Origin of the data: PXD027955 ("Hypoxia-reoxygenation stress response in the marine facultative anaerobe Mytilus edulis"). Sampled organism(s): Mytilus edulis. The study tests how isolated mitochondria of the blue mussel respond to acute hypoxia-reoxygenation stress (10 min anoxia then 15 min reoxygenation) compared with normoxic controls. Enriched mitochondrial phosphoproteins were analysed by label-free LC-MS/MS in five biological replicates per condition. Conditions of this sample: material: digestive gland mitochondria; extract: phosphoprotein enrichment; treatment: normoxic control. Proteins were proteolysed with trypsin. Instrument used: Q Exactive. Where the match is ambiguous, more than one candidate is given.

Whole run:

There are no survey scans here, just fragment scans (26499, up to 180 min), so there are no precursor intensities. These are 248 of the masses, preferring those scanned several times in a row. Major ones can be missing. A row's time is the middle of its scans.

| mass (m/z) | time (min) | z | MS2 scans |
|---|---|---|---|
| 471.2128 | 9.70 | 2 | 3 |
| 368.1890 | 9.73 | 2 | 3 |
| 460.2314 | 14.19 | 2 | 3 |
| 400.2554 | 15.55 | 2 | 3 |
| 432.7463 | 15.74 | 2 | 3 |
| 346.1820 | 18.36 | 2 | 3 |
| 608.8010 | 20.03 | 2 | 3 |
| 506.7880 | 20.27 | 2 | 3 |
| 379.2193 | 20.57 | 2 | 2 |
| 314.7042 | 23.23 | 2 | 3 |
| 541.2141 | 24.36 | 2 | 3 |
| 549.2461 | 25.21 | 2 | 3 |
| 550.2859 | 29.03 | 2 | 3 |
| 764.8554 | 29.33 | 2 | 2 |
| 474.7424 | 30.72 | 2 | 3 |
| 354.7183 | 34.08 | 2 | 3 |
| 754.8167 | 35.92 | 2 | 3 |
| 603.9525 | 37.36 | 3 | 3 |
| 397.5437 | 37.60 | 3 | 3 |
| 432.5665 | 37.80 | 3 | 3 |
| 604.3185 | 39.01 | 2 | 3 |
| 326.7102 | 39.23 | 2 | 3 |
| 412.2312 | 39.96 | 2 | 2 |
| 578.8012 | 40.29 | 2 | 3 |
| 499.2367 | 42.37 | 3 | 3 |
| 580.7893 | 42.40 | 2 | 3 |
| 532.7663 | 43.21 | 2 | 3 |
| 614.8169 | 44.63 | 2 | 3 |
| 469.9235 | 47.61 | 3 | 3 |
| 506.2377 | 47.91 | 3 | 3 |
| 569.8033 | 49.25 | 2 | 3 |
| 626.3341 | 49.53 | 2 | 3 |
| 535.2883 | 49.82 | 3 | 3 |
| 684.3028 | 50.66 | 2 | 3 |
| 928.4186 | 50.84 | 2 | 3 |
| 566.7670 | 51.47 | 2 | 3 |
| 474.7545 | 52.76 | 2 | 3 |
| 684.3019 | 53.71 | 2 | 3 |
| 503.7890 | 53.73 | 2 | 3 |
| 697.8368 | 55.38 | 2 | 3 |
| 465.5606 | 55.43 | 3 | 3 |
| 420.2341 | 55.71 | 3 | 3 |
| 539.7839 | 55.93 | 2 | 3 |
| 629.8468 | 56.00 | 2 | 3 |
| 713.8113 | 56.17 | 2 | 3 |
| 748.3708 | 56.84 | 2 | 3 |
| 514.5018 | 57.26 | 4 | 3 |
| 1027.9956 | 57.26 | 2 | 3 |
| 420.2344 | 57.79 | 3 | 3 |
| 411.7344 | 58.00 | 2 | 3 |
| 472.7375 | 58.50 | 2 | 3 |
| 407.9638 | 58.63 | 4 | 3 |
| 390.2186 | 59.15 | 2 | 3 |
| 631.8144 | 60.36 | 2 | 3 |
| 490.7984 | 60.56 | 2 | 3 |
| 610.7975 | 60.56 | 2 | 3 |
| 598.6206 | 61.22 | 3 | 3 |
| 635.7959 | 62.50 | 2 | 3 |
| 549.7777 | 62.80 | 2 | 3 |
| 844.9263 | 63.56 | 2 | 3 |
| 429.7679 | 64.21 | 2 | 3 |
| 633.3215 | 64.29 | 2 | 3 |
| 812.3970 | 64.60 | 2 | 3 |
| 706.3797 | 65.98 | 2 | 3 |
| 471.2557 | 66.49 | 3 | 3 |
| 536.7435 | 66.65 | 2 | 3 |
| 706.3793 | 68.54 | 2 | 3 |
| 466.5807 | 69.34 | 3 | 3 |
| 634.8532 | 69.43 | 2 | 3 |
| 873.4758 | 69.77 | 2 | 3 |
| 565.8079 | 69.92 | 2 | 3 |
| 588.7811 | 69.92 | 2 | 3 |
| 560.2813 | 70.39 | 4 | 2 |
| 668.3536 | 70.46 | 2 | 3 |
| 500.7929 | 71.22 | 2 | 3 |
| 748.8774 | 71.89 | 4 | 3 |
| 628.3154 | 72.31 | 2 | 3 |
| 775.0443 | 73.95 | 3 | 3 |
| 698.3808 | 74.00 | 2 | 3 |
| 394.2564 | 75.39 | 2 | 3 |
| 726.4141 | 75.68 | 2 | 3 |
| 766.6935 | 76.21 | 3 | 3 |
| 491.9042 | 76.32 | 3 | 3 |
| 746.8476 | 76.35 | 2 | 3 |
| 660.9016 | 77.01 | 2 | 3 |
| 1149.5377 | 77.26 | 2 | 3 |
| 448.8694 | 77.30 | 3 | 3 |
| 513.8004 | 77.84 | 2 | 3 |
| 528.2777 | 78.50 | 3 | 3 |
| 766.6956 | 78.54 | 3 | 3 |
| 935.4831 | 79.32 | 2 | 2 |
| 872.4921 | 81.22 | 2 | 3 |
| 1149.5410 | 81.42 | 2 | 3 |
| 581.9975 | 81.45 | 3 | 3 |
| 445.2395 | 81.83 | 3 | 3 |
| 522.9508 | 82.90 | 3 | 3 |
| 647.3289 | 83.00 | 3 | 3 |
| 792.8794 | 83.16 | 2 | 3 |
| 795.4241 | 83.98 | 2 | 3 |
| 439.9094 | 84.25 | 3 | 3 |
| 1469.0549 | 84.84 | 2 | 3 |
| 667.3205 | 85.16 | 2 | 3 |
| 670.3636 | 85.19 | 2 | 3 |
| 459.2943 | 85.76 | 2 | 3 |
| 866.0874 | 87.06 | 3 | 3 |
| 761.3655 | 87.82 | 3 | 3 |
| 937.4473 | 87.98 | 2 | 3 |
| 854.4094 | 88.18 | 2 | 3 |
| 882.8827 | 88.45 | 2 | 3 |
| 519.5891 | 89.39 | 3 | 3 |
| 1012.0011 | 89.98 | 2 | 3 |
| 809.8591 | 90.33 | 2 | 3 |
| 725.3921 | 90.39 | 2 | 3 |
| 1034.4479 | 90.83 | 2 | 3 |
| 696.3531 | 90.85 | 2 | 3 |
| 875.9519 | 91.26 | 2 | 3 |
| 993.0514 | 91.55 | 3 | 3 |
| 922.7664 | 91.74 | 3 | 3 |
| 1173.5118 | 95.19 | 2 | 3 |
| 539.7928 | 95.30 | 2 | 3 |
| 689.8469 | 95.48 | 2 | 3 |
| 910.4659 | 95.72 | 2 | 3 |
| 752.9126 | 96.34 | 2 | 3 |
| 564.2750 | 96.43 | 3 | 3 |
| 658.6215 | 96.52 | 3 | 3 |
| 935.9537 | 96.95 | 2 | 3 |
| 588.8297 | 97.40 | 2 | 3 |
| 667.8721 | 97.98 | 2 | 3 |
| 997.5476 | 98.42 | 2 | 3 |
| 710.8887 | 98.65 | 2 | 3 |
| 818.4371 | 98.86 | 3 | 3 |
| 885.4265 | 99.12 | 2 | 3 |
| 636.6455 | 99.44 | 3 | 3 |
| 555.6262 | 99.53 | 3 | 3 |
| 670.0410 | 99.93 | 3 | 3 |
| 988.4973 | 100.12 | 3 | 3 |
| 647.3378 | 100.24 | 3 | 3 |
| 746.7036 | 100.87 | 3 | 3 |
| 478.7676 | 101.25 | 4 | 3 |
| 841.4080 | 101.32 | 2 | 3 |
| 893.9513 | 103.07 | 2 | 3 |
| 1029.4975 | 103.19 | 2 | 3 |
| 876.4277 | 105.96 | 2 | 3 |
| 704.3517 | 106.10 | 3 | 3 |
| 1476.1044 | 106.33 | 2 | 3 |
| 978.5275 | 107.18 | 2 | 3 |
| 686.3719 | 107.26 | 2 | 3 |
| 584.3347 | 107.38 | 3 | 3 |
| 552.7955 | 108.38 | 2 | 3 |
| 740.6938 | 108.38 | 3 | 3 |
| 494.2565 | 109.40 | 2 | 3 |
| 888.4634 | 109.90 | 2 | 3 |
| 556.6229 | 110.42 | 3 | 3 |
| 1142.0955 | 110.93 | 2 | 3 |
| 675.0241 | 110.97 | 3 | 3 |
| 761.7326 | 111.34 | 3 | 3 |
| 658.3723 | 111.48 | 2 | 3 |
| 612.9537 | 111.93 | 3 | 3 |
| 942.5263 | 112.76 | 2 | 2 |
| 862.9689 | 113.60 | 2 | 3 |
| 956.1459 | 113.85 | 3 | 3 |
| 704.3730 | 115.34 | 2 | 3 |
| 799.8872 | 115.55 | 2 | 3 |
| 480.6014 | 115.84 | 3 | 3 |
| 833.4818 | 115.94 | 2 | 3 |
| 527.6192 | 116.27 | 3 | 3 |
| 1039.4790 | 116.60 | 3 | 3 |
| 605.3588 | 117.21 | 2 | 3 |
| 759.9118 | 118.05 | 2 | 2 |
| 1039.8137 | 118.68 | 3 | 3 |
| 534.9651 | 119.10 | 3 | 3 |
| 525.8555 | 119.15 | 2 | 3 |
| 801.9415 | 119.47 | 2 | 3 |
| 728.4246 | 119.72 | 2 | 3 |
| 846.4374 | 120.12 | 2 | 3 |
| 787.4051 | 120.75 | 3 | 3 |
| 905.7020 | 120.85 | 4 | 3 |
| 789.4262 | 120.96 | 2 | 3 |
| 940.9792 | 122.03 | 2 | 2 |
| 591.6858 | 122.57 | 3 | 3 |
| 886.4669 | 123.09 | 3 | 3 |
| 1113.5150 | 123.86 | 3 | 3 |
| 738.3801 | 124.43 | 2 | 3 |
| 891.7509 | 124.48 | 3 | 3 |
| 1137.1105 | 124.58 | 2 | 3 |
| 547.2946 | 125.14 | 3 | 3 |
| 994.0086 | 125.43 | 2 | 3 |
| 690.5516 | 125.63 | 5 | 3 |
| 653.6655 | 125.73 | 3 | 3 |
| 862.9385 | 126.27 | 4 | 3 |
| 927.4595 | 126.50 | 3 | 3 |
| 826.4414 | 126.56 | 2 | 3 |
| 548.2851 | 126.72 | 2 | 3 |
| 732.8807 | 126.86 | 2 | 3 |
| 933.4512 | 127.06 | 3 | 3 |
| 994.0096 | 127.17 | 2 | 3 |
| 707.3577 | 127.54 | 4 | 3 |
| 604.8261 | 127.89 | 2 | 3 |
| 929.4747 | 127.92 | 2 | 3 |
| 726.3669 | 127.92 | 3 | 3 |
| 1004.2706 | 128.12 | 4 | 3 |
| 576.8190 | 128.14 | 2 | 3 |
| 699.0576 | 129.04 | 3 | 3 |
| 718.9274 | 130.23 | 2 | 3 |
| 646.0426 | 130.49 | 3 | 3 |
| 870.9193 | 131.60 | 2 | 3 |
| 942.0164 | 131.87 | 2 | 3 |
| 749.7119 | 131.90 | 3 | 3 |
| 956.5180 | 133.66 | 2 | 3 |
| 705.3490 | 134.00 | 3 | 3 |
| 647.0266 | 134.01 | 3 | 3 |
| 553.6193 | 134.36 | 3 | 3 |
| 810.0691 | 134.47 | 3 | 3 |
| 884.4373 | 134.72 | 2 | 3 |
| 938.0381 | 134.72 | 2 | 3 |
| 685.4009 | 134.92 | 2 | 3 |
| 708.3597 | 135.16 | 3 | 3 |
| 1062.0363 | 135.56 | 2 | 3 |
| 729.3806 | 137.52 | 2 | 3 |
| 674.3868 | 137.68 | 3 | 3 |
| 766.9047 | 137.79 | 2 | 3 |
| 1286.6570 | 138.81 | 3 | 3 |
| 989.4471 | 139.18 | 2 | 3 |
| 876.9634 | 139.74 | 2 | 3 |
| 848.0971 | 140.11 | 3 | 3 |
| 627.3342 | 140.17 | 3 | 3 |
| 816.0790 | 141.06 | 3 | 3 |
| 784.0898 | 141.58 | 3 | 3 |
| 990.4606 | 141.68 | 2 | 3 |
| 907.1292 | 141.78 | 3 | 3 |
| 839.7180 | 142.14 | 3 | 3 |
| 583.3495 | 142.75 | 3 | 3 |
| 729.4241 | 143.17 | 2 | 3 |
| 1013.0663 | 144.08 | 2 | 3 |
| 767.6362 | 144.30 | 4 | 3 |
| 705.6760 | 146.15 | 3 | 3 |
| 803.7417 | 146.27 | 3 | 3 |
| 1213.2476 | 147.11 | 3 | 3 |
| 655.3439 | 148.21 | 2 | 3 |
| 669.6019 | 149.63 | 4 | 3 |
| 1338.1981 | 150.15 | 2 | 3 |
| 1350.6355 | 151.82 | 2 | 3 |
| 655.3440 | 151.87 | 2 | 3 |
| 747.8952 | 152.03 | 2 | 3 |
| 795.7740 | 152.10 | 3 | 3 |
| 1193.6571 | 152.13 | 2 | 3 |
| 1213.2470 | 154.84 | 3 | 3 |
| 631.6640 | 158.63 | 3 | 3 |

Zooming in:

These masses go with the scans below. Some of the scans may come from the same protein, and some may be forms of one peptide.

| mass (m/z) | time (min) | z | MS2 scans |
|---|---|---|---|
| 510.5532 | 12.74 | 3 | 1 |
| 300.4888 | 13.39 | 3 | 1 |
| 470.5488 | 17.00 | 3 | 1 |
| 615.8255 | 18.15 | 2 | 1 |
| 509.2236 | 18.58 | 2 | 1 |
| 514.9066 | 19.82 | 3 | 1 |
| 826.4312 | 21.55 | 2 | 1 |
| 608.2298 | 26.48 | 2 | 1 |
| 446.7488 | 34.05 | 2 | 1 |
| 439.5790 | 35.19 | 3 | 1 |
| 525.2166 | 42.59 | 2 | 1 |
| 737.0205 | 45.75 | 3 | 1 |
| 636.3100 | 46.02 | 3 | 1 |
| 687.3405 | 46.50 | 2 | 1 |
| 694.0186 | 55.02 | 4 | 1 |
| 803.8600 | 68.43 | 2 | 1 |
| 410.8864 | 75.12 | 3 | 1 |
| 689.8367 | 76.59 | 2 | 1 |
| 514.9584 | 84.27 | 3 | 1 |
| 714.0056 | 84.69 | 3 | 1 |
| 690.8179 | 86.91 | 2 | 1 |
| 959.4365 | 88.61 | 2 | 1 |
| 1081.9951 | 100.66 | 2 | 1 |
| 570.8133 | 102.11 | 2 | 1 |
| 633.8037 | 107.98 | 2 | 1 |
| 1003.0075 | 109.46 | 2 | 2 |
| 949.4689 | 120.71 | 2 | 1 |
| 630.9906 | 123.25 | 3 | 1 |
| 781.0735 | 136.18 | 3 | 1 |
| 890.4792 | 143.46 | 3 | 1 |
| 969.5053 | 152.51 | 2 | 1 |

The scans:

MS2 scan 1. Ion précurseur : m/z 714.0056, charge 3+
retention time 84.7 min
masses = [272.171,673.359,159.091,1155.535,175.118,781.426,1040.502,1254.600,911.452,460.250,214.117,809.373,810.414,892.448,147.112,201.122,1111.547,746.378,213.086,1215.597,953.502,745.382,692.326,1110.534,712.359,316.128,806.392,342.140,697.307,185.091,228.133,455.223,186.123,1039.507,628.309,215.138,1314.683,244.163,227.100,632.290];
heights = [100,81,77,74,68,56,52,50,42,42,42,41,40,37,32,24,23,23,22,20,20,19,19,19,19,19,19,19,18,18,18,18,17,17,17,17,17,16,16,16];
Match: VNWELN[Deamidated]EVDETHNVGVER
Reliability: low, 60%
Competing matches: VNWELNEVDETHNVGVER via the M+1 peak [very low, 25%]
From: protein-glutamine gamma-glutamyltransferase (MEDL_66631, A0A8S3VN96)
Peak annotations for the leading candidate: immonium W at 159.09; y1 at 175.12; a2 at 186.12; b2 at 214.12; internal WE at 316.13; y4 at 460.25; y6 at 673.36; y12++ at 692.33; y7 at 810.41; y8 at 911.45; y9 at 1040.50; y10 at 1155.54; y11 at 1254.60

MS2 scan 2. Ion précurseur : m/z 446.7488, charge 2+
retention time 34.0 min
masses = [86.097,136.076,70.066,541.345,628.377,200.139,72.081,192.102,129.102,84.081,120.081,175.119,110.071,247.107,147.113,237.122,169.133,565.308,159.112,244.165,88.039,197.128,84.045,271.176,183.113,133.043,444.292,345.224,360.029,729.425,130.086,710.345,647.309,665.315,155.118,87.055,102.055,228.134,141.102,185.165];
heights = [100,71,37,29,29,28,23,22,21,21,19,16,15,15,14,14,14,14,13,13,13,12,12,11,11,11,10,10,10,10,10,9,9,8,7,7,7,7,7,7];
Match: YTSPVVAR
Reliability: very high, 99%
From: COP9 signalosome complex subunit 3 (MEDL_18929, A0A8S3R702)
Peak annotations: immonium P at 70.07; immonium V at 72.08; immonium Y at 136.08; y1 at 175.12; a2 at 237.12; b2-H2O at 247.11; y5++ at 271.18; y3 at 345.22; y4 at 444.29; y5 at 541.35; y6 at 628.38; y7 at 729.43

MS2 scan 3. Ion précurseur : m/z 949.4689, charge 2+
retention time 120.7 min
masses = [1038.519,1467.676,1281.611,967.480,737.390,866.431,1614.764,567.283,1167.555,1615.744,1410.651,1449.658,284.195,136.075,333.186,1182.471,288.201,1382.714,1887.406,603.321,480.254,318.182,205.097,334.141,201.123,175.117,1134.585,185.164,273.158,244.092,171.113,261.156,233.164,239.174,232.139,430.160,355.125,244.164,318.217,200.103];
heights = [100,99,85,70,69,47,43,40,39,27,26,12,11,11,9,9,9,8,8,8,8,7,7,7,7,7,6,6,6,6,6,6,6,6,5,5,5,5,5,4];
Match: IGIFGENEATEGLSFTGR
Reliability: very high, 99%
From: Calcium-transporting ATPase (MEDL_15217, A0A8S3R0W7)
Peak annotations: b2 at 171.11; y1 at 175.12; internal LS at 201.12; internal FG at 205.10; y2 at 232.14; internal IF-CO at 233.16; internal EN at 244.09; internal IF at 261.16; b3 at 284.20; internal GIF at 318.18; y3 at 333.19; internal FGE at 334.14; y4 at 480.25; y5 at 567.28; y7 at 737.39; y8 at 866.43; y9 at 967.48; y10 at 1038.52; y11 at 1167.56; y12 at 1281.61; y13 at 1410.65; y14-H2O at 1449.66; y14 at 1467.68

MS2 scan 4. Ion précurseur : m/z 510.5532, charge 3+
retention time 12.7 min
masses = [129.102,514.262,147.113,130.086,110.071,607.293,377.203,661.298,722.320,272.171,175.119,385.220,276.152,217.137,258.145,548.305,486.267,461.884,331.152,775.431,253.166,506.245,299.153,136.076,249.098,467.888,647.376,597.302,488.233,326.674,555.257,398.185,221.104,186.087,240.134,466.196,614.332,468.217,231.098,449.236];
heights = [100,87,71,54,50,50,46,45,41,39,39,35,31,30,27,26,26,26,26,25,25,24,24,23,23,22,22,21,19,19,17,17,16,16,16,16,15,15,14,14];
Match: IRDEM[Oxidation]M[Oxidation]DTETEK
Reliability: very high, 99%
From: Calcium-transporting ATPase (MEDL_15217, A0A8S3R0W7)
Peak annotations: y1-H2O at 129.10; y1-NH3 at 130.09; y1 at 147.11; internal TE at 231.10; b2-NH3 at 253.17; y2-H2O at 258.15; y2 at 276.15; b5++ at 331.15; y3 at 377.20; b3 at 385.22; a4 at 486.27; y4-H2O at 488.23; y4 at 506.25; b4 at 514.26; b5-CH4SO at 597.30; y5 at 607.29; b5 at 661.30; y6 at 722.32

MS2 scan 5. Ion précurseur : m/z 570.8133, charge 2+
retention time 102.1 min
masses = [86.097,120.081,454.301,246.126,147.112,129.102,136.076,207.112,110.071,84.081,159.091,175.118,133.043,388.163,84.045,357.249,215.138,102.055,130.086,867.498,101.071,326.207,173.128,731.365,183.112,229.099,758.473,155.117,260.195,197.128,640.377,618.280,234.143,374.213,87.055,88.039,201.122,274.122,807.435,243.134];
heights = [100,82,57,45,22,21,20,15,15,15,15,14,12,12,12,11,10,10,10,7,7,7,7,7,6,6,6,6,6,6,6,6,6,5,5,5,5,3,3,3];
Match: C[Carbamidomethyl]LNLWPPLK
Reliability: very high, 99%
From: DDO (MEDL_20415, A0A8S3RH06)
Peak annotations: immonium K-NH3 at 84.08; immonium L/I at 86.10; immonium N at 87.06; y1-H2O at 129.10; y1-NH3 at 130.09; a1 at 133.04; y1 at 147.11; immonium W at 159.09; a2 at 246.13; y2 at 260.20; b2 at 274.12; y3 at 357.25; b3 at 388.16; y4 at 454.30; y5 at 640.38; y7 at 867.50

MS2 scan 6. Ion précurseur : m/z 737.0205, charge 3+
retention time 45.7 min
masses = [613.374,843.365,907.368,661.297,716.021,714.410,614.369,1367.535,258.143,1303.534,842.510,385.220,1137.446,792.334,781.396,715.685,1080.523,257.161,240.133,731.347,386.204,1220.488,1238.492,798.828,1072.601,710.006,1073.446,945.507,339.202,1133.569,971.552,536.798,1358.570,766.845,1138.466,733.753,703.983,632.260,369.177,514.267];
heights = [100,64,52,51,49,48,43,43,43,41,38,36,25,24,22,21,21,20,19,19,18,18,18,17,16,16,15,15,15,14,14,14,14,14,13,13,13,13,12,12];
Compared with scan 4, the neutral mass is about 679.40 Da heavier. The peaks in common include scan 4's b3, b4 and b5.
Match: IRDEM[Oxidation]MDTETEKTPLQQK
Reliability: high, 95%
From: Calcium-transporting ATPase (MEDL_15217, A0A8S3R0W7)
Peak annotations: y2-H2O at 257.16; y2-NH3 at 258.14; internal PLQ at 339.20; b3 at 385.22; y3-NH3 at 386.20; b4 at 514.27; y9++ at 536.80; y5 at 613.37; b5 at 661.30; y6 at 714.41; precursor-CH4SO+++ at 715.69; precursor-CH4SO+++ 13C at 716.02; precursor-NH3+++ at 731.35; b6 at 792.33; y7 at 842.51; b7-CH4SO at 843.37; b7 at 907.37; y8 at 971.55; y9 at 1072.60; b9 at 1137.45; b10-H2O at 1220.49; b10 at 1238.49; b11 at 1367.54

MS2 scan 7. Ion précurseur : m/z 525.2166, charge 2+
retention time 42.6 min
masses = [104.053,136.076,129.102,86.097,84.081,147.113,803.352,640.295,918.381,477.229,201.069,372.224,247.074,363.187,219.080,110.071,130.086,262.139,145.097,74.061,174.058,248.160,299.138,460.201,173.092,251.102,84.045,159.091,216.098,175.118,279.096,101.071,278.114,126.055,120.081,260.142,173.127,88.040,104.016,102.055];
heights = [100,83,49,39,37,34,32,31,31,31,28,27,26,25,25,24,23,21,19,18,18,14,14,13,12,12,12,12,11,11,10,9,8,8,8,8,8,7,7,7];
Match: MDYYNTDK
Reliability: very high, 99%
From: Calcium-transporting ATPase (MEDL_15217, A0A8S3R0W7)
Peak annotations: immonium T at 74.06; immonium K-NH3 at 84.08; immonium D at 88.04; immonium M at 104.05; y1-H2O at 129.10; y1-NH3 at 130.09; immonium Y at 136.08; y1 at 147.11; internal NT at 216.10; a2 at 219.08; b2 at 247.07; internal DY-CO at 251.10; y2 at 262.14; internal YN at 278.11; internal DY at 279.10; y3 at 363.19; y4-NH3 at 460.20; y4 at 477.23; y5 at 640.30; y6 at 803.35; y7 at 918.38

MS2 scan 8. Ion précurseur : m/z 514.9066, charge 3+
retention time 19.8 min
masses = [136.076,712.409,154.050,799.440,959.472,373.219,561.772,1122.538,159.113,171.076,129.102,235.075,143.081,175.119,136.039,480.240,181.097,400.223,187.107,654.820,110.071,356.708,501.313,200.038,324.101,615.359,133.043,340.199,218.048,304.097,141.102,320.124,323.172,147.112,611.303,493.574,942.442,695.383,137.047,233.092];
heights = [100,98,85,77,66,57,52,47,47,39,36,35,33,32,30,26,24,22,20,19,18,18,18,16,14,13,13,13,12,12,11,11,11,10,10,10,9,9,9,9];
Match: SM[Oxidation]SVYC[Carbamidomethyl]SPNKPTR
Reliability: very high, 99%
From: Calcium-transporting ATPase (MEDL_15217, A0A8S3R0W7)
Peak annotations: immonium C(cam) at 133.04; immonium Y at 136.08; internal SV-CO at 159.11; b2-CH4SO at 171.08; y1 at 175.12; internal SV at 187.11; b2 at 235.08; b3-H2O at 304.10; internal YC[Carbamidomethyl] at 324.10; internal PNK at 340.20; y6++ at 356.71; y3 at 373.22; y7++ at 400.22; y8++ at 480.24; precursor-CH4SO+++ at 493.57; y4 at 501.31; y9++ at 561.77; y10++ at 611.30; y5 at 615.36; y11++ at 654.82; y6-NH3 at 695.38; y6 at 712.41; y7 at 799.44; y8-NH3 at 942.44; y8 at 959.47; y9 at 1122.54

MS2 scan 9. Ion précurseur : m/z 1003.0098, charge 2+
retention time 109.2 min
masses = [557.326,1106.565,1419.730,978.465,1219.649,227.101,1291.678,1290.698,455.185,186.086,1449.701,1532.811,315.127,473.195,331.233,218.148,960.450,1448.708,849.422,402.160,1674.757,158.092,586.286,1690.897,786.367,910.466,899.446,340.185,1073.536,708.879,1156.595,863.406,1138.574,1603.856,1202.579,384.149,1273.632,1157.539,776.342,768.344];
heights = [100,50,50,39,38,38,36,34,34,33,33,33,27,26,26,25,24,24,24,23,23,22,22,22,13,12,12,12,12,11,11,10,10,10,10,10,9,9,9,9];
Match: NAESAIEALKEYEPEIAK
Reliability: very high, 99%
From: Calcium-transporting ATPase (MEDL_15217, A0A8S3R0W7)
Peak annotations: a2 at 158.09; b2 at 186.09; y2 at 218.15; internal EP at 227.10; b3 at 315.13; y3 at 331.23; internal PEI at 340.19; b4-H2O at 384.15; b4 at 402.16; b5-H2O at 455.19; b5 at 473.20; y5 at 557.33; b6 at 586.29; b8-H2O at 768.34; b8 at 786.37; y7 at 849.42; b9 at 899.45; y16++ at 910.47; y8-H2O at 960.45; y8 at 978.47; y9 at 1106.57; b11-H2O at 1138.57; b11 at 1156.60; y10 at 1219.65; y11 at 1290.70; y12 at 1419.73; b13 at 1448.71; b13 13C at 1449.70; y13 at 1532.81; y14 at 1603.86; b15 at 1674.76; y15 at 1690.90

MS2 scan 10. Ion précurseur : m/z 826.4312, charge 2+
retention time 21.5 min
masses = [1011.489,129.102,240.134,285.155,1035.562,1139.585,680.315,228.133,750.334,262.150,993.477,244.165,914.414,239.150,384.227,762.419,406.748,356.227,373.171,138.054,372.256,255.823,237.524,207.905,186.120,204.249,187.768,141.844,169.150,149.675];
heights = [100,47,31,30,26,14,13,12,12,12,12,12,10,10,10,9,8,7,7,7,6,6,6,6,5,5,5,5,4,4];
Match: VQGVQKPPAGQPSDSR via the M+1 peak
Reliability: high, 90%
From: Constitutive coactivator of PPAR-gamma-like protein 1,Constitutive coactivator of PPAR-gamma-like protein 2 (MEDL_65602, A0A8S3VKE3)
Peak annotations: b2 at 228.13; y2 at 262.15; b3 at 285.16; a4 at 356.23; b4 at 384.23; y9 at 914.41; y10-H2O at 993.48; y10 at 1011.49; y11 at 1139.59

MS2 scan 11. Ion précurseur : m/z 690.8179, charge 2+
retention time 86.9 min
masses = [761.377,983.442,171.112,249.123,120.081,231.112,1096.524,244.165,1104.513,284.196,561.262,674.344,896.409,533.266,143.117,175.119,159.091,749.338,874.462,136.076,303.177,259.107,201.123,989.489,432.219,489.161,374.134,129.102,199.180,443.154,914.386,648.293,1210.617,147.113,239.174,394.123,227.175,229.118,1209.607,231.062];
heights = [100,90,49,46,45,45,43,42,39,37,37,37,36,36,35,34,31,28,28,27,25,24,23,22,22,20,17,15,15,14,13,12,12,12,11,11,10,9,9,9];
Match: EFDDLSIEEQR
Reliability: very high, 99%
From: Calcium-transporting ATPase (MEDL_15217, A0A8S3R0W7)
Peak annotations: immonium F at 120.08; y1 at 175.12; internal LS at 201.12; internal DL at 229.12; internal DD at 231.06; a2 at 249.12; b2-H2O at 259.11; y2 at 303.18; b3-H2O at 374.13; y3 at 432.22; b4-H2O at 489.16; y4 at 561.26; y5 at 674.34; y6 at 761.38; y7 at 874.46; y8 at 989.49; y9 at 1104.51

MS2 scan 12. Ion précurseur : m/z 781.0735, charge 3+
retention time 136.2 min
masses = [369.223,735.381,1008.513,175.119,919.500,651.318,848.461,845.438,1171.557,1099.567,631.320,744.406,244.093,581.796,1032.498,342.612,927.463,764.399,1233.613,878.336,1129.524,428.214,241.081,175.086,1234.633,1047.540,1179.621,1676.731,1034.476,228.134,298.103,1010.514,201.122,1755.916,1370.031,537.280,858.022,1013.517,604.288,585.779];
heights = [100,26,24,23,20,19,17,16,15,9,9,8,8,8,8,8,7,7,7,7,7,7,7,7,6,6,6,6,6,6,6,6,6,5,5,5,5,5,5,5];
Match: EHGLQGILAQDAVYTIFDPPR via the M+1 peak
Reliability: very high, 99%
From: Constitutive coactivator of PPAR-gamma-like protein 1,Constitutive coactivator of PPAR-gamma-like protein 2 (MEDL_65602, A0A8S3VKE3)
Peak annotations: y1 at 175.12; internal QD at 244.09; y3 at 369.22; internal LAQD at 428.21; b11++ at 581.80; b6-H2O at 604.29; y5 at 631.32; b7 at 735.38; y6 at 744.41; y7 at 845.44; b8 at 848.46; b9 at 919.50; y8 at 1008.51; b12 at 1233.61

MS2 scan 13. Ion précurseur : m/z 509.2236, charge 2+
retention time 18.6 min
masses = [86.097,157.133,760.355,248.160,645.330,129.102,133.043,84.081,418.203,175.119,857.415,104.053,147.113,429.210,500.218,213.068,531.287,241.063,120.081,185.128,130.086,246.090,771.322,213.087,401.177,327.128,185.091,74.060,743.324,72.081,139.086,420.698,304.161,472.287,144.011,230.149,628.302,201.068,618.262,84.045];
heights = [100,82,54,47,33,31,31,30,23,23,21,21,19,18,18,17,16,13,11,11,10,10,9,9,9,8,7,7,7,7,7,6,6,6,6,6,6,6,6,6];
Match: C[Carbamidomethyl]PDNINER
Reliability: very high, 99%
From: Integrin beta (MEDL_52080, A0A8S3UF43)
Peak annotations: immonium E-H2O at 84.05; immonium L/I at 86.10; a1 at 133.04; y1 at 175.12; internal PD-CO at 185.09; internal PD at 213.09; y2 at 304.16; internal PDN at 327.13; y3-NH3 at 401.18; y3 at 418.20; y7-NH3++ at 420.70; y7++ at 429.21; precursor-H2O++ at 500.22; y4 at 531.29; y5-NH3 at 628.30; y5 at 645.33; y6-NH3 at 743.32; y6 at 760.36; y7 at 857.42

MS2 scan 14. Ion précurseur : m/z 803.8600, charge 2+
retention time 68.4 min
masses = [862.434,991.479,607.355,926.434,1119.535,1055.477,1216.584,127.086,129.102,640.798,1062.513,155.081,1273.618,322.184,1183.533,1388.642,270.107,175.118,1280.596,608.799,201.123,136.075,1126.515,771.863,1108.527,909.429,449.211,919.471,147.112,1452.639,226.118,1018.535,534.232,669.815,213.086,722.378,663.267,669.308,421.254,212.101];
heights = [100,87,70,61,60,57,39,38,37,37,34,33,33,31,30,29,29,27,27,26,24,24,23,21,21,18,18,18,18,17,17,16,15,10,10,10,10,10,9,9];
Match: GPDGPGAEGM[Oxidation]DSVVFR
Reliability: very high, 99%
From: Integrin beta (MEDL_52080, A0A8S3UF43)
Peak annotations: a2 at 127.09; b2 at 155.08; y1 at 175.12; internal GPG at 212.10; internal PD at 213.09; internal PGA at 226.12; b3 at 270.11; y2 at 322.18; y3 at 421.25; b7-H2O at 534.23; y5 at 607.36; y12-CH4SO++ at 608.80; y12++ at 640.80; b8-H2O at 663.27; y13++ at 669.31; y13++ 13C at 669.82; y6 at 722.38; precursor-CH4SO++ at 771.86; y8-CH4SO at 862.43; y8 at 926.43; y9-CH4SO at 991.48; y9 at 1055.48; y10-CH4SO at 1062.51; y11-CH4SO at 1119.54; y10 at 1126.52; y11 at 1183.53; y12-CH4SO at 1216.58; y13-CH4SO at 1273.62; y12 at 1280.60; y14-CH4SO at 1388.64; y14 at 1452.64

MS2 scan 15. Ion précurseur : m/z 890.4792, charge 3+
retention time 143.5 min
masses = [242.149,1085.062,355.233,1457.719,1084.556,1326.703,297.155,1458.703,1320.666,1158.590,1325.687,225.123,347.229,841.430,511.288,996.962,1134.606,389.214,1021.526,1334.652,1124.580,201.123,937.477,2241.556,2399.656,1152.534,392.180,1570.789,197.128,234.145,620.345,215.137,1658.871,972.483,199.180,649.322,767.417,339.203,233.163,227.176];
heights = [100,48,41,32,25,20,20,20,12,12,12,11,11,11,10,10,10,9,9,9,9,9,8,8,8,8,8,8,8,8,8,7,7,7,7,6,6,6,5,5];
Match: IQLFPAQLTSIHADLC[Carbamidomethyl]QLC[Carbamidomethyl]LLSK
Reliability: very high, 99%
From: COP9 signalosome complex subunit 3 (MEDL_18929, A0A8S3R702)
Peak annotations: internal LT-H2O at 197.13; internal LL-CO at 199.18; internal SI at 201.12; internal LT at 215.14; b2-NH3 at 225.12; internal LL at 227.18; y2 at 234.15; b2 at 242.15; internal PAQ at 297.16; y3 at 347.23; b3 at 355.23; internal PAQLT at 511.29; y5 at 620.35; y8 at 1021.53; y19++ at 1084.56; y19++ 13C at 1085.06; y9 at 1134.61; y11 at 1320.67; y12 at 1457.72; y13 at 1570.79

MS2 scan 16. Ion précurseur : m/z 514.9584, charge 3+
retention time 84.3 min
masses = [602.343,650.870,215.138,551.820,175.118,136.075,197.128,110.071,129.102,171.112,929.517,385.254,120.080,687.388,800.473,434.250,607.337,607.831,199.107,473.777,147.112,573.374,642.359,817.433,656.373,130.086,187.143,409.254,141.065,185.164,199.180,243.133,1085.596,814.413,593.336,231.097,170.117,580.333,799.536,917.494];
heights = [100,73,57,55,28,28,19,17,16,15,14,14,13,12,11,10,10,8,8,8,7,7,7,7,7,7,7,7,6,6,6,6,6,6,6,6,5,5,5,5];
Match: ELPTGVELYRPIR
Reliability: very high, 99%
From: Constitutive coactivator of PPAR-gamma-like protein 1,Constitutive coactivator of PPAR-gamma-like protein 2 (MEDL_65602, A0A8S3VKE3)
Peak annotations: immonium Y at 136.08; internal PT-CO at 171.11; y1 at 175.12; internal PT at 199.11; a2 at 215.14; b2 at 243.13; y3 at 385.25; y6++ at 409.25; y11+++ at 434.25; y7++ at 473.78; y9++ at 551.82; y10-H2O++ at 593.34; y10++ at 602.34; y11-NH3++ at 642.36; y11++ at 650.87; y5-NH3 at 687.39; y6-NH3 at 800.47; y7-NH3 at 929.52; y9-NH3 at 1085.60

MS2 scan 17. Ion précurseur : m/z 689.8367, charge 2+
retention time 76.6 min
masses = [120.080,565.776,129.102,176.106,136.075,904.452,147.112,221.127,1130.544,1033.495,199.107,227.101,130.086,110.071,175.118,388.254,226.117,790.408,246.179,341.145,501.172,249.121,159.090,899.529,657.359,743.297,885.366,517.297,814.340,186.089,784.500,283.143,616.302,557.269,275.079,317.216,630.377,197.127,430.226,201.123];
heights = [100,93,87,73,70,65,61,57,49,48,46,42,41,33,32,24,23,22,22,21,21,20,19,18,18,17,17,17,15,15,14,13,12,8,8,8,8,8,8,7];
Match: FTPENC[Carbamidomethyl]IEAAVK
Reliability: very high, 99%
From: Constitutive coactivator of PPAR-gamma-like protein 1,Constitutive coactivator of PPAR-gamma-like protein 2 (MEDL_65602, A0A8S3VKE3)
Peak annotations: immonium F at 120.08; y1-H2O at 129.10; y1-NH3 at 130.09; y1 at 147.11; internal TP at 199.11; a2 at 221.13; internal PE at 227.10; y2 at 246.18; b2 at 249.12; internal NC[Carbamidomethyl] at 275.08; y3 at 317.22; internal PEN at 341.15; y4 at 388.25; internal PENC[Carbamidomethyl] at 501.17; y5 at 517.30; y10-NH3++ at 557.27; y10++ at 565.78; y11++ at 616.30; y6 at 630.38; internal PENC[Carbamidomethyl]IE at 743.30; y7 at 790.41; y8 at 904.45; y9 at 1033.50; y10 at 1130.54

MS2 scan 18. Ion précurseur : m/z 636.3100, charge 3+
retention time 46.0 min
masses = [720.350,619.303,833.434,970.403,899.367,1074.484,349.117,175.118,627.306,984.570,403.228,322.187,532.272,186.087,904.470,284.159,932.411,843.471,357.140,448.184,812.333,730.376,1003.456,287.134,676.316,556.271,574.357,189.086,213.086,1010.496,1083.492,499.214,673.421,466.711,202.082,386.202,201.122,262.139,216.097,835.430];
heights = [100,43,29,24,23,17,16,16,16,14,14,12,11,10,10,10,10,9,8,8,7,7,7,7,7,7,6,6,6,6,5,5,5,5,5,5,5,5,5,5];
Match: SNM[Oxidation]VKPSGDAAITSEVER
Reliability: very high, 99%
From: NUC153 domain-containing protein (MEDL_32542, A0A8S3SLV1)
Peak annotations: y1 at 175.12; b2 at 202.08; y2-NH3 at 287.13; b3 at 349.12; internal PSGD at 357.14; y3-NH3 at 386.20; y3 at 403.23; b4 at 448.18; b9++ at 466.71; internal PSGDAA at 499.21; y4 at 532.27; y5 at 619.30; y6 at 720.35; y14++ at 730.38; y7 at 833.43; y8 at 904.47; b9 at 932.41; b10 at 1003.46; b11 at 1074.48
Likely co-fragmented peptide: STIASC[Carbamidomethyl]SQDFR [z=2] - b2 at 189.09; y2 at 322.19; y6 at 812.33; y7 at 899.37; y8 at 970.40; y9 at 1083.49

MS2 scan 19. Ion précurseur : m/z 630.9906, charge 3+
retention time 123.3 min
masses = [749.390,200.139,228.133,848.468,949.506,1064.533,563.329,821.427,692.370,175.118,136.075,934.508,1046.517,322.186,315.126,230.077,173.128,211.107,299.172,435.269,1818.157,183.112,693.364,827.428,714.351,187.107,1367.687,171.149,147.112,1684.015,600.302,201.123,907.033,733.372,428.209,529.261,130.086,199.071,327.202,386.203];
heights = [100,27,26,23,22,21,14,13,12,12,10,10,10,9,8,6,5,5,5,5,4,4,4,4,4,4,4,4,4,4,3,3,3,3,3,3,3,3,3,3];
Match: NLASVDNLDTVGEQIFR
Reliability: very high, 99%
From: Constitutive coactivator of PPAR-gamma-like protein 1,Constitutive coactivator of PPAR-gamma-like protein 2 (MEDL_65602, A0A8S3VKE3)
Peak annotations: internal TV-CO at 173.13; y1 at 175.12; internal TV-H2O at 183.11; internal SV at 187.11; a2 at 200.14; internal TV at 201.12; b2-NH3 at 211.11; b2 at 228.13; internal DN at 230.08; b3 at 299.17; internal GEQ at 315.13; y2 at 322.19; b4 at 386.20; internal GEQI at 428.21; y3 at 435.27; y4 at 563.33; b6 at 600.30; y5 at 692.37; y6 at 749.39; b8 at 827.43; y7 at 848.47; y8 at 949.51; y9-H2O at 1046.52; y9 at 1064.53

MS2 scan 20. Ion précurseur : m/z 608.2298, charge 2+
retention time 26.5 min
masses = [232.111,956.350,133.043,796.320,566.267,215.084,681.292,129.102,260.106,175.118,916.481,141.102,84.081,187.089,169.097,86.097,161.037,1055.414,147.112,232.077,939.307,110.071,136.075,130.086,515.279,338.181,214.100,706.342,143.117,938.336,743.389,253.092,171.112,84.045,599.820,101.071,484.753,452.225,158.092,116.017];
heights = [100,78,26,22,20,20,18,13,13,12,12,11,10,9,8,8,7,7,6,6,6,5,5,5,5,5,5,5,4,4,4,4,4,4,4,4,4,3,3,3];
Match: C[Carbamidomethyl]VC[Carbamidomethyl]DDNNYR
Reliability: very high, 99%
From: Integrin beta (MEDL_52080, A0A8S3UF43)
Peak annotations: a1 at 133.04; immonium Y at 136.08; y1-NH3 at 158.09; y1 at 175.12; a2 at 232.11; b2 at 260.11; y2 at 338.18; y3 at 452.23; y4 at 566.27; y5 at 681.29; y6 at 796.32; y7-H2O at 938.34; y7 at 956.35; y8 at 1055.41

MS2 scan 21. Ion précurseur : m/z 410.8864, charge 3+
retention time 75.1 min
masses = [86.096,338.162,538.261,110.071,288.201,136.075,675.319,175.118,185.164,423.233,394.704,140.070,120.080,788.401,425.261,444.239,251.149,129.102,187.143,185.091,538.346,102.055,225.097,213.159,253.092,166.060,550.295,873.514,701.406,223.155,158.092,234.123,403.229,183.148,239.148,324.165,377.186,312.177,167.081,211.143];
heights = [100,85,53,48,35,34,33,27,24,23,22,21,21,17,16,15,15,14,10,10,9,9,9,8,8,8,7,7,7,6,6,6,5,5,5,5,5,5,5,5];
Match: ETLVLHDFTR
Reliability: very high, 99%
From: Integral membrane protein 2 (MEDL_37052, A0A8S3SZS2)
Peak annotations: immonium L/I at 86.10; a1 at 102.06; immonium H at 110.07; immonium F at 120.08; y1-NH3 at 158.09; y1 at 175.12; internal LV-CO at 185.16; internal LV at 213.16; internal LH-CO at 223.16; internal HD-CO at 225.10; internal LH at 251.15; internal HD at 253.09; y5++ at 338.16; y6++ at 394.70; y3 at 423.23; y7++ at 444.24; y4 at 538.26; y5 at 675.32; y6 at 788.40

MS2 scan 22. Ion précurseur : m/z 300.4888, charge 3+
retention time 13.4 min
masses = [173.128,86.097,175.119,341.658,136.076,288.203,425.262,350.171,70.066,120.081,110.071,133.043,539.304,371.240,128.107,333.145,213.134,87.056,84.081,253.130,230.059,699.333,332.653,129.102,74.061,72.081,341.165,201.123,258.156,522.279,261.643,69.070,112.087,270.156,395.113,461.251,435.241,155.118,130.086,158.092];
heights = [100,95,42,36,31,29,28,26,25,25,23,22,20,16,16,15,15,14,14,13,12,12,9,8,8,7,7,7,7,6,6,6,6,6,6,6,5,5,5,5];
Match: SIC[Carbamidomethyl]NHLR
Reliability: very high, 99%
From: Calponin-homology (CH) domain-containing protein (MEDL_63466, A0A8S3VAN8)
Peak annotations: immonium L/I at 86.10; immonium N at 87.06; immonium H at 110.07; immonium R-NH3 at 112.09; immonium C(cam) at 133.04; y1-NH3 at 158.09; a2 at 173.13; y1 at 175.12; b2 at 201.12; y3++ at 213.13; y4-NH3++ at 261.64; y4++ at 270.16; y2 at 288.20; y5-NH3++ at 341.66; y5++ at 350.17; y3 at 425.26; y4-NH3 at 522.28; y4 at 539.30; y5 at 699.33

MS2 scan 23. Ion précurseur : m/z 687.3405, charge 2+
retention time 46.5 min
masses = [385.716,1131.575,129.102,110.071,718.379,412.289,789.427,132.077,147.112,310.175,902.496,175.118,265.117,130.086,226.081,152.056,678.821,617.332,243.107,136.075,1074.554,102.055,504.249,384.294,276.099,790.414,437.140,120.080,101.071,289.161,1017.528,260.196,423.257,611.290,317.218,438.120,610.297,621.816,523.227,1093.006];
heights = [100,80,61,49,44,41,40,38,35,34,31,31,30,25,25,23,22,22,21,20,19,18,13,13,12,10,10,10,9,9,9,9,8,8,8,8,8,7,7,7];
Match: NQGGDLATINTNR
Reliability: very high, 99%
From: MRC (MEDL_36099, A0A8S3SPP1)
Peak annotations: immonium Q at 101.07; y1 at 175.12; b2-NH3 at 226.08; b2 at 243.11; y2 at 289.16; y4 at 504.25; y5 at 617.33; y12-NH3++ at 621.82; precursor-NH3++ at 678.82; y6 at 718.38; y7 at 789.43; y8 at 902.50; y9 at 1017.53; y10 at 1074.55; y11 at 1131.58

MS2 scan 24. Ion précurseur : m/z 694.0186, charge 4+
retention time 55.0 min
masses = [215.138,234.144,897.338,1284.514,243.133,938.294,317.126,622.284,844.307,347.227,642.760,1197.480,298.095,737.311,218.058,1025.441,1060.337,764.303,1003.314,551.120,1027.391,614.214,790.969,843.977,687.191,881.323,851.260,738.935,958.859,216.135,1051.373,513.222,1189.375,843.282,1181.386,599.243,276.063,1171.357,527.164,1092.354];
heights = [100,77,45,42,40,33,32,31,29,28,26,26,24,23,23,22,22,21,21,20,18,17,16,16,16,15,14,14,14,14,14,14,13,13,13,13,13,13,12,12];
Match: LEC[Carbamidomethyl]GVC[Carbamidomethyl]HC[Carbamidomethyl]NDGWSGDKC[Carbamidomethyl]DC[Carbamidomethyl]DISK via the M+1 peak
Reliability: very high, 98%
From: Integrin beta (MEDL_52080, A0A8S3UF43)
Peak annotations: a2 at 215.14; y2-H2O at 216.14; internal C[Carbamidomethyl]G at 218.06; y2 at 234.14; b2 at 243.13; internal C[Carbamidomethyl]D at 276.06; internal C[Carbamidomethyl]H at 298.10; internal C[Carbamidomethyl]GV at 317.13; y3 at 347.23; y8++ at 513.22; internal HC[Carbamidomethyl]ND at 527.16; internal C[Carbamidomethyl]DC[Carbamidomethyl]D at 551.12; y10++ at 599.24; b10-H2O++ at 614.21; y5 at 622.28; y11++ at 642.76; y6 at 737.31; y13++ at 764.30; y21+++ at 843.98; y21+++ 13C at 844.31; y7 at 897.34; y16++ at 958.86; y8 at 1025.44; y17++ at 1027.39; y10 at 1197.48; y11 at 1284.51

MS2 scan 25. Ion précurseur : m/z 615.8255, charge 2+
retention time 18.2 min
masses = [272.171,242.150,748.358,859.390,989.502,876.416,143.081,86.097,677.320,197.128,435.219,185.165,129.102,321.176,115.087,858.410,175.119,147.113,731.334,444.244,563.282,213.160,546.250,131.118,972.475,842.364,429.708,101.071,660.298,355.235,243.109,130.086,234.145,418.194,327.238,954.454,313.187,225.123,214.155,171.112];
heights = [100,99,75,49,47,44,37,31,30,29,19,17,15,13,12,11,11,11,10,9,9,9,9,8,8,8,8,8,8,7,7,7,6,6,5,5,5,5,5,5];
Match: AAVLQANQNSSK
Reliability: very high, 99%
From: protein-glutamine gamma-glutamyltransferase (MEDL_66631, A0A8S3VN96)
Peak annotations: immonium L/I at 86.10; immonium Q at 101.07; a2 at 115.09; y1-H2O at 129.10; y1-NH3 at 130.09; b2 at 143.08; y1 at 147.11; internal AV at 171.11; internal VL-CO at 185.17; internal VL at 213.16; a3 at 214.16; y2 at 234.15; b3 at 242.15; internal NQ at 243.11; internal LQA at 313.19; y3 at 321.18; a4 at 327.24; b4 at 355.24; y4-NH3 at 418.19; y8-H2O++ at 429.71; y4 at 435.22; y5-NH3 at 546.25; y5 at 563.28; y6-NH3 at 660.30; y6 at 677.32; y7-NH3 at 731.33; y7 at 748.36; y8-H2O at 858.41; y8-NH3 at 859.39; y8 at 876.42; y9-NH3 at 972.48; y9 at 989.50

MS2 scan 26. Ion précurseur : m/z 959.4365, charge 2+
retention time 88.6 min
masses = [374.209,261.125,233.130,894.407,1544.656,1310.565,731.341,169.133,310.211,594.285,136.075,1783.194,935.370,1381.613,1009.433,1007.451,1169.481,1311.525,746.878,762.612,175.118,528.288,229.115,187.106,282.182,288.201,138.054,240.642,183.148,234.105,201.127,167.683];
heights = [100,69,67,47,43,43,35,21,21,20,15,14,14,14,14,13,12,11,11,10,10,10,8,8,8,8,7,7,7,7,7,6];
Match: M[Oxidation]LIYASDVDYHFAGDGK
Reliability: very high, 99%
From: Integrin beta (MEDL_52080, A0A8S3UF43)
Peak annotations: immonium Y at 136.08; y2-NH3 at 187.11; a2 at 233.13; b2 at 261.13; b3-CH4SO at 310.21; b3 at 374.21; y6 at 594.29; y7 at 731.34; y8 at 894.41; y9 at 1009.43; y12 at 1310.57; y14 at 1544.66

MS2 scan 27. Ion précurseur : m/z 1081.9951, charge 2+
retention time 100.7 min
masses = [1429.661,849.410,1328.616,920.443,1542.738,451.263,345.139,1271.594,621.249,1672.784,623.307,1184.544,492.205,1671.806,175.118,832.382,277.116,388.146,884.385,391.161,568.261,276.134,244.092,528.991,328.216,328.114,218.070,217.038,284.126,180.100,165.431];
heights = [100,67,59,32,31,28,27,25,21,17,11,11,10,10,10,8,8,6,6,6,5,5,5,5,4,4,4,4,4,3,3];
Match: TDQFEITGSTYAPEGDIYR
Reliability: very high, 99%
From: Calcium-transporting ATPase (MEDL_15217, A0A8S3R0W7)
Peak annotations: y1 at 175.12; internal DQ at 244.09; internal QF at 276.13; internal FE at 277.12; b3-NH3 at 328.11; b3 at 345.14; internal DQF at 391.16; y3 at 451.26; b4 at 492.21; b5 at 621.25; y5 at 623.31; y7-NH3 at 832.38; y7 at 849.41; y8 at 920.44; y10 at 1184.54; y11 at 1271.59; y12 at 1328.62; y13 at 1429.66; y14 at 1542.74; y15 at 1671.81

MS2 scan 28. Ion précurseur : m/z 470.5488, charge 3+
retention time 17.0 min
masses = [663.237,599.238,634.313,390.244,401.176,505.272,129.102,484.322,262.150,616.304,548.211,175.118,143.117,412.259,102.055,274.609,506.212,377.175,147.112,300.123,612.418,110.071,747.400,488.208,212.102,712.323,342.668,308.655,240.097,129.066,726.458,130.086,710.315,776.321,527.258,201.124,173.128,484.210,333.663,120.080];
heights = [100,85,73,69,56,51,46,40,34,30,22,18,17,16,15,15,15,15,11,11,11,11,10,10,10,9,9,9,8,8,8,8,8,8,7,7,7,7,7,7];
Match: REDM[Oxidation]DLEDSRK
Reliability: very high, 99%
From: Calcium-transporting ATPase (MEDL_15217, A0A8S3R0W7)
Peak annotations: immonium E at 102.06; y1-H2O at 129.10; y1-NH3 at 130.09; y1 at 147.11; b4++ at 274.61; y5-H2O++ at 308.66; y3 at 390.24; b3 at 401.18; b4-CH4SO at 484.21; internal EDSR at 488.21; y4 at 505.27; b4 at 548.21; b5-CH4SO at 599.24; y5-H2O at 616.30; y5 at 634.31; b5 at 663.24; b6-CH4SO at 712.32; y6 at 747.40; b6 at 776.32

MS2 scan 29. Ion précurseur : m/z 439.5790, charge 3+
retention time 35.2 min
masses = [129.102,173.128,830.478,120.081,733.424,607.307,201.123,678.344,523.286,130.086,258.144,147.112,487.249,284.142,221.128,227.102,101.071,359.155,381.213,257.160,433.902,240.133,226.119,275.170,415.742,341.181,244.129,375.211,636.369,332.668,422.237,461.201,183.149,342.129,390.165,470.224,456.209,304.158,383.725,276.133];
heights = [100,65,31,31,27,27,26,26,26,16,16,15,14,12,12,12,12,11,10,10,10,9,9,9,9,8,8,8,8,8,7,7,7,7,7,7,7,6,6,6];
Match: KDDKPPITFQK
Reliability: very high, 99%
From: Calponin-homology (CH) domain-containing protein (MEDL_63466, A0A8S3VAN8)
Peak annotations: immonium Q at 101.07; immonium F at 120.08; y1-H2O at 129.10; y1-NH3 at 130.09; y1 at 147.11; b2-H2O at 226.12; b2-NH3 at 227.10; b2 at 244.13; y2-H2O at 257.16; y2-NH3 at 258.14; y2 at 275.17; internal FQ at 276.13; b5-NH3++ at 284.14; b6-NH3++ at 332.67; b6++ at 341.18; b3-NH3 at 342.13; b3 at 359.16; y7++ at 415.74; y3 at 422.24; precursor-NH3+++ at 433.90; internal DDKP at 456.21; b4-NH3 at 470.22; b4 at 487.25; y4 at 523.29; y5 at 636.37; y6 at 733.42; y7 at 830.48

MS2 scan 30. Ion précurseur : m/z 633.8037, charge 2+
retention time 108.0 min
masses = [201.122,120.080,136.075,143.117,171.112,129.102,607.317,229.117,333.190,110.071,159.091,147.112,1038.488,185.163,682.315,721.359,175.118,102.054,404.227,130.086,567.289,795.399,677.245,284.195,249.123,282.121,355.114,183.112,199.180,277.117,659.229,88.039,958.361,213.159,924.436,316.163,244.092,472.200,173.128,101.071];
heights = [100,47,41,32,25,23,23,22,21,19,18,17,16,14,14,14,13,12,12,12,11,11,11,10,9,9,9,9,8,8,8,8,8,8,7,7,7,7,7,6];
Match: DLNELDYAWK
Reliability: very high, 99%
From: Reverse transcriptase domain-containing protein (MEDL_39493, A0A8S3SXN3)
Peak annotations: a1 at 88.04; immonium E at 102.05; y1-H2O at 129.10; y1-NH3 at 130.09; immonium Y at 136.08; y1 at 147.11; immonium W at 159.09; a2 at 201.12; b2 at 229.12; internal NE at 244.09; y2-NH3 at 316.16; y2 at 333.19; y3 at 404.23; b4 at 472.20; y4 at 567.29; y5 at 682.32; y6 at 795.40; y7 at 924.44; y8 at 1038.49

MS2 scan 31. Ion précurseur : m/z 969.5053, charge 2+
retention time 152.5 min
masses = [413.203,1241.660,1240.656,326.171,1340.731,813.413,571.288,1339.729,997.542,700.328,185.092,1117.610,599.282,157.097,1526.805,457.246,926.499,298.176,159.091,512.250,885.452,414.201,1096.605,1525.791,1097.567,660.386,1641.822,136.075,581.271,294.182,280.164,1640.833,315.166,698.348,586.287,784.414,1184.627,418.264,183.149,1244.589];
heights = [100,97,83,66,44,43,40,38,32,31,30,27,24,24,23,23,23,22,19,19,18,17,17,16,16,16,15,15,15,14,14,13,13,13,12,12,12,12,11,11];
Match: SPLDWVGSVAILNEYFK
Reliability: very high, 99%
From: protein-glutamine gamma-glutamyltransferase (MEDL_66631, A0A8S3VN96)
Peak annotations: immonium Y at 136.08; a2 at 157.10; immonium W at 159.09; b2 at 185.09; b3-H2O at 280.16; y2 at 294.18; b3 at 298.18; internal GSVA at 315.17; internal PLD at 326.17; b4 at 413.20; y3 at 457.25; internal PLDW at 512.25; a5 at 571.29; b5-H2O at 581.27; y4 at 586.29; b5 at 599.28; b6 at 698.35; y5 at 700.33; y6 at 813.41; y7 at 926.50; y8 at 997.54; y9 at 1096.61; y11 at 1240.66; y11 13C at 1241.66; y12 at 1339.73; y12 13C at 1340.73; y13 at 1525.79; y13 13C at 1526.81; y14 at 1640.83

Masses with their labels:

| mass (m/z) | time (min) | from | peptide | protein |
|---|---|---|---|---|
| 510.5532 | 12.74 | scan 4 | IRDEM[Oxidation]M[Oxidation]DTETEK | Calcium-transporting ATPase (A0A8S3R0W7) |
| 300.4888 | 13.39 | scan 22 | SIC[Carbamidomethyl]NHLR | Calponin-homology (CH) domain-containing protein (A0A8S3VAN8) |
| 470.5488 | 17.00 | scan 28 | REDM[Oxidation]DLEDSRK | Calcium-transporting ATPase (A0A8S3R0W7) |
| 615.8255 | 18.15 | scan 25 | AAVLQANQNSSK | protein-glutamine gamma-glutamyltransferase (A0A8S3VN96) |
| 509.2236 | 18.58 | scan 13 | C[Carbamidomethyl]PDNINER | Integrin beta (A0A8S3UF43) |
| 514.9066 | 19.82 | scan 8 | SM[Oxidation]SVYC[Carbamidomethyl]SPNKPTR | Calcium-transporting ATPase (A0A8S3R0W7) |
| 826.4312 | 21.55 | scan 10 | VQGVQKPPAGQPSDSR via the M+1 peak | Constitutive coactivator of PPAR-gamma-like protein 1,Constitutive coactivator of PPAR-gamma-like protein 2 (A0A8S3VKE3) |
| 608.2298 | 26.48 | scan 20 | C[Carbamidomethyl]VC[Carbamidomethyl]DDNNYR | Integrin beta (A0A8S3UF43) |
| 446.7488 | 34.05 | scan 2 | YTSPVVAR | COP9 signalosome complex subunit 3 (A0A8S3R702) |
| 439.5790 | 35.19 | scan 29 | KDDKPPITFQK | Calponin-homology (CH) domain-containing protein (A0A8S3VAN8) |
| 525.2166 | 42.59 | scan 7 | MDYYNTDK | Calcium-transporting ATPase (A0A8S3R0W7) |
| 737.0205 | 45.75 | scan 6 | IRDEM[Oxidation]MDTETEKTPLQQK | Calcium-transporting ATPase (A0A8S3R0W7) |
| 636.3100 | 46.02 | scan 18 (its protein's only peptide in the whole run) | SNM[Oxidation]VKPSGDAAITSEVER | NUC153 domain-containing protein (A0A8S3SLV1) (rests on one peptide) |
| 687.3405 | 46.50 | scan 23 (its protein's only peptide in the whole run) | NQGGDLATINTNR | MRC (A0A8S3SPP1) (rests on one peptide) |
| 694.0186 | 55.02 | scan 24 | LEC[Carbamidomethyl]GVC[Carbamidomethyl]HC[Carbamidomethyl]NDGWSGDKC[Carbamidomethyl]DC[Carbamidomethyl]DISK via the M+1 peak | Integrin beta (A0A8S3UF43) |
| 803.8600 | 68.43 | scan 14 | GPDGPGAEGM[Oxidation]DSVVFR | Integrin beta (A0A8S3UF43) |
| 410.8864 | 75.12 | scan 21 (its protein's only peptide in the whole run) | ETLVLHDFTR | Integral membrane protein 2 (A0A8S3SZS2) (rests on one peptide) |
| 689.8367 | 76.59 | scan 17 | FTPENC[Carbamidomethyl]IEAAVK | Constitutive coactivator of PPAR-gamma-like protein 1,Constitutive coactivator of PPAR-gamma-like protein 2 (A0A8S3VKE3) |
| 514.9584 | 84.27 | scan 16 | ELPTGVELYRPIR | Constitutive coactivator of PPAR-gamma-like protein 1,Constitutive coactivator of PPAR-gamma-like protein 2 (A0A8S3VKE3) |
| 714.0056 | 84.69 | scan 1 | VNWELN[Deamidated]EVDETHNVGVER (uncertain) | protein-glutamine gamma-glutamyltransferase (A0A8S3VN96) |
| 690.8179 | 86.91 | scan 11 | EFDDLSIEEQR | Calcium-transporting ATPase (A0A8S3R0W7) |
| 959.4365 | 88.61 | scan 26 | M[Oxidation]LIYASDVDYHFAGDGK | Integrin beta (A0A8S3UF43) |
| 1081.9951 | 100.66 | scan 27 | TDQFEITGSTYAPEGDIYR | Calcium-transporting ATPase (A0A8S3R0W7) |
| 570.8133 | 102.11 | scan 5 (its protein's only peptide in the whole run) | C[Carbamidomethyl]LNLWPPLK | DDO (A0A8S3RH06) (rests on one peptide) |
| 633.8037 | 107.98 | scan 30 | DLNELDYAWK | Reverse transcriptase domain-containing protein (A0A8S3SXN3) |
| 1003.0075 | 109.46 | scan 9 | NAESAIEALKEYEPEIAK | Calcium-transporting ATPase (A0A8S3R0W7) |
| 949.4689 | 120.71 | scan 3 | IGIFGENEATEGLSFTGR | Calcium-transporting ATPase (A0A8S3R0W7) |
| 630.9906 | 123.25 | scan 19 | NLASVDNLDTVGEQIFR | Constitutive coactivator of PPAR-gamma-like protein 1,Constitutive coactivator of PPAR-gamma-like protein 2 (A0A8S3VKE3) |
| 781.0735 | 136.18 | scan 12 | EHGLQGILAQDAVYTIFDPPR via the M+1 peak | Constitutive coactivator of PPAR-gamma-like protein 1,Constitutive coactivator of PPAR-gamma-like protein 2 (A0A8S3VKE3) |
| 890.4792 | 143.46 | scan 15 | IQLFPAQLTSIHADLC[Carbamidomethyl]QLC[Carbamidomethyl]LLSK | COP9 signalosome complex subunit 3 (A0A8S3R702) |
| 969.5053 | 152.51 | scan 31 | SPLDWVGSVAILNEYFK | protein-glutamine gamma-glutamyltransferase (A0A8S3VN96) |

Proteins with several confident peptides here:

- Scans 1, 25 and 31: 3 peptides of protein-glutamine gamma-glutamyltransferase (MEDL_66631, A0A8S3VN96). These scans cover residues 349-365, 501-518 and 564-575 of its 798 residues.
- Scans 2 and 15: 2 peptides of COP9 signalosome complex subunit 3 (MEDL_18929, A0A8S3R702). These scans cover residues 367-389 and 480-487 of its 661 residues.
- Scans 3, 4, 6, 7, 8, 9, 11, 27 and 28: 9 peptides of Calcium-transporting ATPase (MEDL_15217, A0A8S3R0W7). These scans cover residues 19-36, 143-160, 287-305, 360-367, 401-413, 481-491 and 547-575 of its 907 residues.
- Scans 10, 12, 16, 17 and 19: 5 peptides of Constitutive coactivator of PPAR-gamma-like protein 1,Constitutive coactivator of PPAR-gamma-like protein 2 (MEDL_65602, A0A8S3VKE3). These scans cover residues 176-196, 270-281, 285-301, 439-454 and 501-513 of its 1119 residues.
- Scans 13, 14, 20, 24 and 26: 5 peptides of Integrin beta (MEDL_52080, A0A8S3UF43). These scans cover residues 1-17, 169-176, 222-244, 351-359 and 526-541 of its 543 residues.
- Scans 22 and 29: 2 peptides of Calponin-homology (CH) domain-containing protein (MEDL_63466, A0A8S3VAN8). These scans cover residues 56-62 and 77-87 of its 164 residues.